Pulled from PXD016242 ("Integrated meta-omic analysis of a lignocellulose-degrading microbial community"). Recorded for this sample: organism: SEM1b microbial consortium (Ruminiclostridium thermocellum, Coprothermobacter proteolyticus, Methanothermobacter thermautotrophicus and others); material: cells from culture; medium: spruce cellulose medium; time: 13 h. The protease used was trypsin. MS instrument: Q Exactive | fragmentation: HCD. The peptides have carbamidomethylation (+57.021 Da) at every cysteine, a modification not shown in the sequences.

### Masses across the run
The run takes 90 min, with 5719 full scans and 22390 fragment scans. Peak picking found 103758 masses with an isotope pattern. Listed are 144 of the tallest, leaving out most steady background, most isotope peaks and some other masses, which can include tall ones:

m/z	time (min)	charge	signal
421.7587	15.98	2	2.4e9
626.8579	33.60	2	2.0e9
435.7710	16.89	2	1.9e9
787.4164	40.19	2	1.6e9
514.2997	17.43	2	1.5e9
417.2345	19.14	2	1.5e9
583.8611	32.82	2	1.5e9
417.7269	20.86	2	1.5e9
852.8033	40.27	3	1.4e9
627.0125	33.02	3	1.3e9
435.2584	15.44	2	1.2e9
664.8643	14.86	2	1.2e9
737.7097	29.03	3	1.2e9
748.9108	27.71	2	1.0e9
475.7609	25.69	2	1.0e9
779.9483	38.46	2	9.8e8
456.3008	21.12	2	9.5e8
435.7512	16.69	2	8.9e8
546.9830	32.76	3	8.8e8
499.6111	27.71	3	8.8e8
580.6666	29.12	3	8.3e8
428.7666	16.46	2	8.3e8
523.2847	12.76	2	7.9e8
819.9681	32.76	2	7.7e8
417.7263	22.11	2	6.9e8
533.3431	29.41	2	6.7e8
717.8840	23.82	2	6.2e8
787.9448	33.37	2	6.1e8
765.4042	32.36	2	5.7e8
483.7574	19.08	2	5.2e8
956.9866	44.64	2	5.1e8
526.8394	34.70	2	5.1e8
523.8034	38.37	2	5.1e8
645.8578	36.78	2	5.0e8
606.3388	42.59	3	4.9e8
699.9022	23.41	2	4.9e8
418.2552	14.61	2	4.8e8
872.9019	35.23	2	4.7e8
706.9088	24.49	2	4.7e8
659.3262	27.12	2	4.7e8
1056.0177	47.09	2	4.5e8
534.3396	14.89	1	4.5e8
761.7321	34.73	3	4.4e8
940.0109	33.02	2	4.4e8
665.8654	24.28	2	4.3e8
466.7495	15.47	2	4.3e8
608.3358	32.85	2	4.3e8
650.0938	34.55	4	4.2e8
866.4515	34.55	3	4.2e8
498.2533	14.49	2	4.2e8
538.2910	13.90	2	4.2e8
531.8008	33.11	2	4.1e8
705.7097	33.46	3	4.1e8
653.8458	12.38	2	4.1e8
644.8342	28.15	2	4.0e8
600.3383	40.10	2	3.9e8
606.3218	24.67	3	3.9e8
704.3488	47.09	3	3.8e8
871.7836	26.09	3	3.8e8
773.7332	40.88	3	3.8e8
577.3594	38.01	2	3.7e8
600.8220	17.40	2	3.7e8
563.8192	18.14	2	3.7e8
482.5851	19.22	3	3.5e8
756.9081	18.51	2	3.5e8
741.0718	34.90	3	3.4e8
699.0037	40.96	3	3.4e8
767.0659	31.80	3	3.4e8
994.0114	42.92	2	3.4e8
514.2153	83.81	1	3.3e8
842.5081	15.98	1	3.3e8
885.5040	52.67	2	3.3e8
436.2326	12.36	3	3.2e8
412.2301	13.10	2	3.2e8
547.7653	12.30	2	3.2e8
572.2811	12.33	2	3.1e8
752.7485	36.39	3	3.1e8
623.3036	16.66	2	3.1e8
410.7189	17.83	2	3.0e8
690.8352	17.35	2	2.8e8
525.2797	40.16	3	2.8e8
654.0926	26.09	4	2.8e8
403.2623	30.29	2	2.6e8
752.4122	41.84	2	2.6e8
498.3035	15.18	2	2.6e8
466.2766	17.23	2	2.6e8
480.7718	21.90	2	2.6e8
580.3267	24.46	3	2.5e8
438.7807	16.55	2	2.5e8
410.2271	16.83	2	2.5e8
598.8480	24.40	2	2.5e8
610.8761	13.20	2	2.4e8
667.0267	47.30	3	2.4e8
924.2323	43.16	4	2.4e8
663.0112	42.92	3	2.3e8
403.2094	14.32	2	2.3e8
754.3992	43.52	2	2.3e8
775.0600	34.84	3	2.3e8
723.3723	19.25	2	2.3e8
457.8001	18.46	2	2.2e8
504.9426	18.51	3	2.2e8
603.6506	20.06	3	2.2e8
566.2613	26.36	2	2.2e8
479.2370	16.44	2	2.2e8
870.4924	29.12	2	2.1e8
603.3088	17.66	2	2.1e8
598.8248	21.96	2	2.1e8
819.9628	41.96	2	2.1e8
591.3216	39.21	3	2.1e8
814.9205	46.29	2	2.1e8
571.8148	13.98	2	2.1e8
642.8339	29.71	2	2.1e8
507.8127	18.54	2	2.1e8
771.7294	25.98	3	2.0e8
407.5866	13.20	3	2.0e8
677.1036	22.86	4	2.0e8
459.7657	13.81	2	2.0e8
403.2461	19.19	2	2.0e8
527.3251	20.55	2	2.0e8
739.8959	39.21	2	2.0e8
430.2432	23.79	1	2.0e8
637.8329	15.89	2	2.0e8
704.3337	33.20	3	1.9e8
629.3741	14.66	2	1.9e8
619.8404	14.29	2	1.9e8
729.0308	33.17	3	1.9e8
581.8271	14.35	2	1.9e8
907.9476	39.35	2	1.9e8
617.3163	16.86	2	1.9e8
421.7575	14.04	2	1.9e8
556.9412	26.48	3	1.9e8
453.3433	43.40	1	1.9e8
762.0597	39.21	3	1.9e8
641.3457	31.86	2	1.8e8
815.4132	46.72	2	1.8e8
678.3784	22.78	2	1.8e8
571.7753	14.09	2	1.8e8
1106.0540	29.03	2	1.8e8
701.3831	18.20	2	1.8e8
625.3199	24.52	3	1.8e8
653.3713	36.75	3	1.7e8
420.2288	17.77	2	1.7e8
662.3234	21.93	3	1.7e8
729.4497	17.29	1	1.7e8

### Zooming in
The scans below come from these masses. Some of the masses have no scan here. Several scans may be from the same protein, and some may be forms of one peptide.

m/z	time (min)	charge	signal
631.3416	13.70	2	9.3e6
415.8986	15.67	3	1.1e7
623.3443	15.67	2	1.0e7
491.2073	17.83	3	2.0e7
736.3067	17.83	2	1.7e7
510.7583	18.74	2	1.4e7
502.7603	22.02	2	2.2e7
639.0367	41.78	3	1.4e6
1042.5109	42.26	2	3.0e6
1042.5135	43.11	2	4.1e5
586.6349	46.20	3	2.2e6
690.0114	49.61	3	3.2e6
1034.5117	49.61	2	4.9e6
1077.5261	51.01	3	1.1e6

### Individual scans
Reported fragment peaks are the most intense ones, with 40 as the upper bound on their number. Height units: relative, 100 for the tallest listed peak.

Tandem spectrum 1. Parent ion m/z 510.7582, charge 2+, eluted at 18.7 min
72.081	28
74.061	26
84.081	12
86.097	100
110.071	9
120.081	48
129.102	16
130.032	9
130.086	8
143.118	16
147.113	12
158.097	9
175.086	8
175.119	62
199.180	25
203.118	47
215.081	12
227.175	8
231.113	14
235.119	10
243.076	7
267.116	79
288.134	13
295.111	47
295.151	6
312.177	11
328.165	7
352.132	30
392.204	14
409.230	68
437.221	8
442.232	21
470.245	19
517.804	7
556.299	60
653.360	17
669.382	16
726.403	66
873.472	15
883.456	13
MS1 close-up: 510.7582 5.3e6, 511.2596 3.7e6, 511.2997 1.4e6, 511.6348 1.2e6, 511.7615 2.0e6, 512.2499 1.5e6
Peak annotations:
- 175.12: y1 +R
- 312.18: y2 +H
- 409.23: y3 +P
- 556.30: y4 +F
- 669.38: y5 +I
- 726.40: y6 +G
- 873.47: y7 +F
- 295.11: b2 +M[Oxidation]F
- 352.13: b3 +G
- 295.15: y2-NH3
- 392.20: y3-NH3
- 231.11: b2-CH4SO
- 288.13: b3-CH4SO
- 267.12: a2
- 235.12: internal-PH
- 86.10: Imm-L/I
- 110.07: Imm-H
- 120.08: Imm-F
Matches:
  M[Oxidation]FGIFPHR [near certain, 99%]
Protein: Homoserine O-acetyltransferase (metAA, A3DGI7, Acetivibrio thermocellus)

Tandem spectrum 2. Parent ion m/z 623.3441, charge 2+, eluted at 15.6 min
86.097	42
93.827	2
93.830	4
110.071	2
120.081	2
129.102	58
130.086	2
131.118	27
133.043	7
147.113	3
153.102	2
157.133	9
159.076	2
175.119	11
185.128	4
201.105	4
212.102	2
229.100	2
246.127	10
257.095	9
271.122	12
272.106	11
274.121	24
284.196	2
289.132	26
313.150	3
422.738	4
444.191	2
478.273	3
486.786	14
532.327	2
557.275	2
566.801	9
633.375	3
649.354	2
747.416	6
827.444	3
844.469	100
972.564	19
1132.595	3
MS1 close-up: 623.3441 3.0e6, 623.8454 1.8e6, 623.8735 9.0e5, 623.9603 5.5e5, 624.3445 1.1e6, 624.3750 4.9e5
Peak annotations:
- 175.12: y1 +R
- 532.33: y4 +MLL
- 633.38: y5 +T
- 747.42: y6 +N
- 844.47: y7 +P
- 422.74: y7++
- 972.56: y8 +K
- 486.79: y8++
- 1132.60: y9 +C
- 566.80: y9++
- 274.12: b2 +IC
- 827.44: y7-NH3
- 478.27: y8-NH3++
- 246.13: a2
- 212.10: internal-PN
- 289.13: internal-CK
- 313.15: internal-PNT
- 444.19: internal-PNTM
- 557.28: internal-PNTML
- 86.10: Imm-L/I
- 133.04: Imm-C(cam)
Matches:
  ICKPNTMLLR [near certain, 99%]
Protein: Homoserine O-acetyltransferase (metAA, A3DGI7, Acetivibrio thermocellus)

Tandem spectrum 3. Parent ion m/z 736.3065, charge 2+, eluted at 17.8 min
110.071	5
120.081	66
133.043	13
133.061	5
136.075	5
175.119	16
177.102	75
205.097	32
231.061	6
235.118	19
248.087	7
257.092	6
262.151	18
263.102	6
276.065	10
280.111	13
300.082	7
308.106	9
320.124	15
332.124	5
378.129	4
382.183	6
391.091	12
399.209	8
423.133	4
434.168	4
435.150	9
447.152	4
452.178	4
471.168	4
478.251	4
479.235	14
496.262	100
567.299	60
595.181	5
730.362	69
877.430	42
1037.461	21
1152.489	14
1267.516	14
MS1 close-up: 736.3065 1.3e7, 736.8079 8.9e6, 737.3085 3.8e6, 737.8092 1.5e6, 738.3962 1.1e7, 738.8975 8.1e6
Peak annotations:
- 175.12: y1 +R
- 262.15: y2 +S
- 399.21: y3 +H
- 496.26: y4 +P
- 567.30: y5 +A
- 730.36: y6 +Y
- 877.43: y7 +F
- 1037.46: y8 +C
- 1152.49: y9 +D
- 1267.52: y10 +D
- 205.10: b2 +GF
- 320.12: b3 +D
- 435.15: b4 +D
- 595.18: b5 +C
- 382.18: y3-NH3
- 478.25: y4-H2O
- 479.24: y4-NH3
- 177.10: a2
- 231.06: internal-DD
- 235.12: internal-PH
- 263.10: internal-FD
- 276.07: internal-DC
- 280.11: internal-CF-CO
- 308.11: internal-CF
- 378.13: internal-FDD
- 391.09: internal-DDC
- 423.13: internal-DCF
- 471.17: internal-CFY
- 110.07: Imm-H
- 120.08: Imm-F
- 133.04: Imm-C(cam)
- 136.08: Imm-Y
Matches:
  GFDDCFYAPHSR [near certain, 99%]
Protein: Homoserine O-acetyltransferase (metAA, A3DGI7, Acetivibrio thermocellus)

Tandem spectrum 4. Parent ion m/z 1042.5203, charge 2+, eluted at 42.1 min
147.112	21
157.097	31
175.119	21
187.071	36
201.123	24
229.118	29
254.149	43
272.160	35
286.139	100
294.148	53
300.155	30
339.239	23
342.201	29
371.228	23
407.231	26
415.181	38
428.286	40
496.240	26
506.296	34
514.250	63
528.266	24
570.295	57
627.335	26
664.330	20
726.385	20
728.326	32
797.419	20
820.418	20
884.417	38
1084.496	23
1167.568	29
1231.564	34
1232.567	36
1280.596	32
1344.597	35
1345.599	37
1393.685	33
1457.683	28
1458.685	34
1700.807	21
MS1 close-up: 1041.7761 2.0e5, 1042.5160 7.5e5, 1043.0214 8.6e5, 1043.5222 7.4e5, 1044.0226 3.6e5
Peak annotations:
- 147.11: y1 +K
- 294.15: y2 +M[Oxidation]
- 407.23: y3 +I
- 570.30: y4 +Y
- 726.39: y6 +GV
- 797.42: y7 +A
- 1344.60: y12
- 1457.68: y13 +L
- 157.10: b2 +VG
- 286.14: b3 +E
- 514.25: b5 +ID
- 627.34: b6 +I
- 506.30: y4-CH4SO
- 1280.60: y12-CH4SO
- 1393.69: y13-CH4SO
- 496.24: b5-H2O
- 300.16: internal-GEI
- 342.20: internal-IDI
- 415.18: internal-GEID
- 1345.60: y12 13C
- 1458.69: y13 13C
Matches:
  VGEIDILSDSEEAGVYIM[Oxidation]K [very likely, 90%]
Protein: Homoserine O-acetyltransferase (metAA, A3DGI7, Acetivibrio thermocellus)

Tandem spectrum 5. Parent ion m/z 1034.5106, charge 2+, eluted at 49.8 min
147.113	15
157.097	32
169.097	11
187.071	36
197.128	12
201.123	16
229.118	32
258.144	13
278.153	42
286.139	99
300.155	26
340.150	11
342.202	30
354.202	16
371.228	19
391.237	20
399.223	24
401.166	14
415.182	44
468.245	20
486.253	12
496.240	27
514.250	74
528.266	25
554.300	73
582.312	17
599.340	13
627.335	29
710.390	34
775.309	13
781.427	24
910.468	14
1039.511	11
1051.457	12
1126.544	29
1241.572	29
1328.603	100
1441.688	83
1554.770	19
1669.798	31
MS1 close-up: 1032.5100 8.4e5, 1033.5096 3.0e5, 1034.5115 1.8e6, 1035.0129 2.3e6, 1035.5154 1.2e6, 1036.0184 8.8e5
Relative to scan 4, this peptide measures about 16.02 Da lighter. Shared peaks include that scan's b2, b3, b5, b6 and y1. Moved by the same mass: that scan's y12 to 1328.60, y13 to 1441.69.
Peak annotations:
- 147.11: y1 +K
- 278.15: y2 +M
- 391.24: y3 +I
- 554.30: y4 +Y
- 710.39: y6 +GV
- 781.43: y7 +A
- 910.47: y8 +E
- 1039.51: y9 +E
- 1126.54: y10 +S
- 1241.57: y11 +D
- 1328.60: y12 +S
- 1441.69: y13 +L
- 1554.77: y14 +I
- 1669.80: y15 +D
- 157.10: b2 +VG
- 286.14: b3 +E
- 399.22: b4 +I
- 514.25: b5 +D
- 627.34: b6 +I
- 496.24: b5-H2O
- 258.14: a3
- 371.23: a4
- 486.25: a5
- 599.34: a6
- 187.07: internal-GE
- 201.12: internal-LS
- 229.12: internal-ID
- 300.16: internal-GEI
- 342.20: internal-IDI
- 415.18: internal-GEID
Matches:
  VGEIDILSDSEEAGVYIMK [near certain, 99%]
Protein: Homoserine O-acetyltransferase (metAA, A3DGI7, Acetivibrio thermocellus)

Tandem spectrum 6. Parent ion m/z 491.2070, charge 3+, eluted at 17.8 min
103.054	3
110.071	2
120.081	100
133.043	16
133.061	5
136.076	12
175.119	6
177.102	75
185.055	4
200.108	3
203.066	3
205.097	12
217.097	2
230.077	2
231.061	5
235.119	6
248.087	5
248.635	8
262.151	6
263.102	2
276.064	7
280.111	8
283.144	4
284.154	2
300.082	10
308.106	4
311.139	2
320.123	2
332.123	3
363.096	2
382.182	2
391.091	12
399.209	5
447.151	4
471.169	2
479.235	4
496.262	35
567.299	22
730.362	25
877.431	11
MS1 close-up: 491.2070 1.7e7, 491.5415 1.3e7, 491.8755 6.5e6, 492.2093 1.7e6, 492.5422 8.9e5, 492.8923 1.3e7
Same neutral mass as scan 3, in a different charge state and at about the same time. The peaks in common include that scan's b3, y1, y2, y3, y4, y5, y6 and y7.
Peak annotations:
- 175.12: y1 +R
- 262.15: y2 +S
- 399.21: y3 +H
- 200.11: y3++
- 496.26: y4 +P
- 248.64: y4++
- 567.30: y5 +A
- 284.15: y5++
- 730.36: y6 +Y
- 877.43: y7 +F
- 205.10: b2 +GF
- 320.12: b3 +D
- 382.18: y3-NH3
- 479.24: y4-NH3
- 177.10: a2
- 203.07: internal-DD-CO
- 231.06: internal-DD
- 235.12: internal-PH
- 263.10: internal-FD
- 276.06: internal-DC
- 280.11: internal-CF-CO
- 283.14: internal-FY-CO
- 308.11: internal-CF
- 311.14: internal-FY
- 391.09: internal-DDC
- 471.17: internal-CFY
- 110.07: Imm-H
- 120.08: Imm-F
- 133.04: Imm-C(cam)
- 136.08: Imm-Y
Matches:
  GFDDCFYAPHSR [near certain, 99%]
Protein: Homoserine O-acetyltransferase (metAA, A3DGI7, Acetivibrio thermocellus)

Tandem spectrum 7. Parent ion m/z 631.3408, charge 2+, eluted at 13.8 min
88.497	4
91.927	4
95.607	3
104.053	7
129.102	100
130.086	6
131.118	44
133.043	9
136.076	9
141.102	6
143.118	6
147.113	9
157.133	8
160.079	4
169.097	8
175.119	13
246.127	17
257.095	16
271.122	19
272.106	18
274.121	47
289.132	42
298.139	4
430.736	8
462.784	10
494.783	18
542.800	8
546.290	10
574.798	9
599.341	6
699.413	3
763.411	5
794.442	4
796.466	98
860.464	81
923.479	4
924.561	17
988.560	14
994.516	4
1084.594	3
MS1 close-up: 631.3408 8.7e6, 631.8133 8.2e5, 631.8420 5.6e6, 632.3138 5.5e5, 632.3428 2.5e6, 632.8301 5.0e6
Relative to scan 2, the neutral mass is about 15.99 Da heavier. The peaks in common include scan 2's b2 and y1. Moved by the same mass, divided by the ion's charge: that scan's y6 to 763.41, y7 to 860.46, y7++ to 430.74, y8 to 988.56, y8++ to 494.78.
Peak annotations:
- 175.12: y1 +R
- 763.41: y6
- 860.46: y7 +P
- 430.74: y7++
- 988.56: y8 +K
- 494.78: y8++
- 574.80: y9++ +C
- 274.12: b2 +IC
- 699.41: y6-CH4SO
- 796.47: y7-CH4SO
- 924.56: y8-CH4SO
- 462.78: y8-CH4SO++
- 1084.59: y9-CH4SO
- 542.80: y9-CH4SO++
- 246.13: a2
- 599.34: parent-CH4SO++
- 104.05: Imm-M
- 133.04: Imm-C(cam)
Matches:
  ICKPNTM[Oxidation]LLR [near certain, 99%]
Protein: Homoserine O-acetyltransferase (metAA, A3DGI7, Acetivibrio thermocellus)

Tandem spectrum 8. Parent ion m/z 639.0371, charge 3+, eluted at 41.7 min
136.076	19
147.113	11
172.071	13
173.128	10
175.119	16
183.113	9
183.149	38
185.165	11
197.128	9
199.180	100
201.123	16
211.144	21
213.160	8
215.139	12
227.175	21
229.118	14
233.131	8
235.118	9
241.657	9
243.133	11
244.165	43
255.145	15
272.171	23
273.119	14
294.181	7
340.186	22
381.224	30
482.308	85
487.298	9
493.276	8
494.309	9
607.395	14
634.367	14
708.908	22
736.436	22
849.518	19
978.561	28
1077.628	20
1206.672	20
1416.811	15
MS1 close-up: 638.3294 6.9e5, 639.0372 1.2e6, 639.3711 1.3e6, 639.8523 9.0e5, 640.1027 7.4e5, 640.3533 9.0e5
Peak annotations:
- 147.11: y1 +K
- 244.17: y2 +P
- 381.22: y3 +H
- 494.31: y4 +L
- 607.40: y5 +L
- 736.44: y6 +E
- 849.52: y7 +I
- 978.56: y8 +E
- 1077.63: y9 +V
- 1206.67: y10 +Q[Deamidated]
- 1416.81: y12 +PI
- 708.91: y12++
- 227.18: b2 +LI
- 199.18: a2
- 172.07: internal-GN
- 183.15: internal-PI-CO
- 201.12: internal-Q[Deamidated]V-CO
- 211.14: internal-PI
- 215.14: internal-IQ[Deamidated]-CO
- 229.12: internal-Q[Deamidated]V
- 235.12: internal-HP
- 243.13: internal-IQ[Deamidated]
- 273.12: internal-GNT
- 340.19: internal-PIQ[Deamidated]
- 493.28: internal-ELLH
Matches:
  LIGNTPIQ[Deamidated]VEIELLHPK [near certain, 99%]
Protein: Homoserine O-acetyltransferase (metAA, A3DGI7, Acetivibrio thermocellus)

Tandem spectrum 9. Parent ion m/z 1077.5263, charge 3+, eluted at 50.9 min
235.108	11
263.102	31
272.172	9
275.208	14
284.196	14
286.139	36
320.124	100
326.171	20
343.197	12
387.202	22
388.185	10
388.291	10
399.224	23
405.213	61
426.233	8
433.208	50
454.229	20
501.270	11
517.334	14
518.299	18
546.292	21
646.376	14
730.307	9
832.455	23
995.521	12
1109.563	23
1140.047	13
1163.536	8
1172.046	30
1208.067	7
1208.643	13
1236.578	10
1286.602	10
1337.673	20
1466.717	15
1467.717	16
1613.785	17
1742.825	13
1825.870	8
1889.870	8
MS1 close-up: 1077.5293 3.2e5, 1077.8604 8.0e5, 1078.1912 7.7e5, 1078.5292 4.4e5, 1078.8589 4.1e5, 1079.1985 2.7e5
Peak annotations:
- 275.21: y2 +KK
- 388.29: y3 +L
- 517.33: y4 +E
- 646.38: y5 +E
- 832.46: y6 +W
- 995.52: y7 +Y
- 1109.56: y8 +N
- 1337.67: y10 +EV
- 1466.72: y11 +E
- 1613.79: y12 +F
- 1742.83: y13 +E
- 1889.87: y14 +M[Oxidation]
- 1172.05: y18++
- 1286.60: y21++ +TGA
- 263.10: b2 +FD
- 320.12: b3 +G
- 433.21: b4 +L
- 546.29: b5 +I
- 1825.87: y14-CH4SO
- 1140.05: y18-CH4SO++
- 1163.54: y18-NH3++
- 235.11: a2
- 405.21: a4
- 518.30: a5
- 284.20: internal-GLI
- 286.14: internal-DGL
- 326.17: internal-PVE
- 343.20: internal-ITGA
- 399.22: internal-DGLI
- 454.23: internal-PVEQ
- 730.31: internal-PVEQM[Oxidation]E
- 1467.72: y11 13C
Matches:
  FDGLIITGAPVEQM[Oxidation]EFEEVNYWEELKK [near certain, 99%]
Protein: Homoserine O-acetyltransferase (metAA, A3DGI7, Acetivibrio thermocellus)

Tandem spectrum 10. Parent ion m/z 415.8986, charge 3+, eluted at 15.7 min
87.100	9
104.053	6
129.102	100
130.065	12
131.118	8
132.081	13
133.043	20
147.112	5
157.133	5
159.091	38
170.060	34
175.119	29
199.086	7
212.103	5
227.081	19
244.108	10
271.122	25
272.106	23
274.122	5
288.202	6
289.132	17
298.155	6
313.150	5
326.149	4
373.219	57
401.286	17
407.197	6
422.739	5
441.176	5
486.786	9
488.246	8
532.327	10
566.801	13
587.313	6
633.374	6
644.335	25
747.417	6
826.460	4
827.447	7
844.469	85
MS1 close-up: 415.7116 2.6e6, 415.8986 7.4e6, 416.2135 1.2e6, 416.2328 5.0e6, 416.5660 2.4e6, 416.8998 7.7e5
Same neutral mass as scan 2, at another charge and at about the same time. The peaks in common include that scan's y1, y4, y5, y6, y7, y7++, y8++ and y9++.
Peak annotations:
- 175.12: y1 +R
- 288.20: y2 +L
- 401.29: y3 +L
- 532.33: y4 +M
- 633.37: y5 +T
- 747.42: y6 +N
- 844.47: y7 +P
- 422.74: y7++
- 486.79: y8++ +K
- 566.80: y9++ +C
- 274.12: b2 +IC
- 826.46: y7-H2O
- 827.45: y7-NH3
- 298.16: b5-H2O++
- 313.15: internal-PNT
- 104.05: Imm-M
- 133.04: Imm-C(cam)
Matches:
  ICKPNTMLLR [near certain, 99%]
Protein: Homoserine O-acetyltransferase (metAA, A3DGI7, Acetivibrio thermocellus)

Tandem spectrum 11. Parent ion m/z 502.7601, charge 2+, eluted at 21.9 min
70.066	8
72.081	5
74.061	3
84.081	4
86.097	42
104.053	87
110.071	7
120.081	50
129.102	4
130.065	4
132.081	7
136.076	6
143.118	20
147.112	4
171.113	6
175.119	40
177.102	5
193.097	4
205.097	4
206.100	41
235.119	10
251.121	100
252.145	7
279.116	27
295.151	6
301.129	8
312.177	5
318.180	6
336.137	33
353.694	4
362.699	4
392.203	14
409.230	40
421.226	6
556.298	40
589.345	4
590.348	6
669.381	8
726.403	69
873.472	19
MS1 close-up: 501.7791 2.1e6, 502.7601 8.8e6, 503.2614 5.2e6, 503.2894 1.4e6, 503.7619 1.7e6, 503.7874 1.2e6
Relative to scan 1, the neutral mass is about 16.00 Da lighter. Recurring here: that scan's y1, y2, y3, y4, y5, y6 and y7. Moved by the same mass: scan 1's b2 to 279.12, b3 to 336.14.
Peak annotations:
- 175.12: y1 +R
- 312.18: y2 +H
- 409.23: y3 +P
- 556.30: y4 +F
- 669.38: y5 +I
- 726.40: y6 +G
- 873.47: y7 +F
- 279.12: b2 +MF
- 336.14: b3 +G
- 295.15: y2-NH3
- 392.20: y3-NH3
- 251.12: a2
- 143.12: internal-GI-CO
- 171.11: internal-GI
- 177.10: internal-FG-CO
- 205.10: internal-FG
- 235.12: internal-PH
- 318.18: internal-FGI
- 70.07: Imm-P
- 86.10: Imm-L/I
- 104.05: Imm-M
- 110.07: Imm-H
- 120.08: Imm-F
Matches:
  MFGIFPHR [near certain, 99%]
Protein: Homoserine O-acetyltransferase (metAA, A3DGI7, Acetivibrio thermocellus)

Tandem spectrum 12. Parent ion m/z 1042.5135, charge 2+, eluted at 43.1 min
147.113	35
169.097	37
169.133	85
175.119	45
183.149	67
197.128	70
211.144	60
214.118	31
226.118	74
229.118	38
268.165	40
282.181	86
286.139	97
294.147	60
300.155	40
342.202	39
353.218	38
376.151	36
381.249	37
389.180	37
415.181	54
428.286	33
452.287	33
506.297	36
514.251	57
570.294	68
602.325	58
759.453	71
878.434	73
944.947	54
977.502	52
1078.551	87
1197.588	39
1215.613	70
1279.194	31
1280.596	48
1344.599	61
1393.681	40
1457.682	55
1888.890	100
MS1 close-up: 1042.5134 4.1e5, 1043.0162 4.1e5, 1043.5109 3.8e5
Same precursor as scan 4. Recurring here: scan 4's b3, b5, y1, y2, y4, y12 and y13.
Peak annotations:
- 147.11: y1 +K
- 294.15: y2 +M[Oxidation]
- 570.29: y4 +YI
- 1344.60: y12
- 1457.68: y13 +L
- 286.14: b3 +VGE
- 514.25: b5 +ID
- 506.30: y4-CH4SO
- 1280.60: y12-CH4SO
- 1393.68: y13-CH4SO
Matches:
  VGEIDILSDSEEAGVYIM[Oxidation]K [very likely, 90%]
Protein: Homoserine O-acetyltransferase (metAA, A3DGI7, Acetivibrio thermocellus)

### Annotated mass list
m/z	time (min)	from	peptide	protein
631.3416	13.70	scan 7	ICKPNTM[Oxidation]LLR	metAA
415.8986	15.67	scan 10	ICKPNTMLLR	metAA
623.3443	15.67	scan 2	ICKPNTMLLR	metAA
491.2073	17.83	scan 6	GFDDCFYAPHSR	metAA
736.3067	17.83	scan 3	GFDDCFYAPHSR	metAA
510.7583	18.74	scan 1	M[Oxidation]FGIFPHR	metAA
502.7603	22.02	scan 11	MFGIFPHR	metAA
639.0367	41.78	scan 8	LIGNTPIQ[Deamidated]VEIELLHPK	metAA
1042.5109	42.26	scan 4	VGEIDILSDSEEAGVYIM[Oxidation]K	metAA
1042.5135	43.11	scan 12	VGEIDILSDSEEAGVYIM[Oxidation]K	metAA
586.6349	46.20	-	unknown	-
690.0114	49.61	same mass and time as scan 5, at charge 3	VGEIDILSDSEEAGVYIMK	metAA
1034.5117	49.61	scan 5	VGEIDILSDSEEAGVYIMK	metAA
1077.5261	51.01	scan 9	FDGLIITGAPVEQM[Oxidation]EFEEVNYWEELKK	metAA

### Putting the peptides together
- Scans 1, 2, 3, 4, 5, 6, 7, 8, 9, 10, 11 and 12: 6 peptides of Homoserine O-acetyltransferase (metAA, A3DGI7, Acetivibrio thermocellus). These scans cover residues 57-73, 100-126, 164-193 and 205-223 of its 305 residues.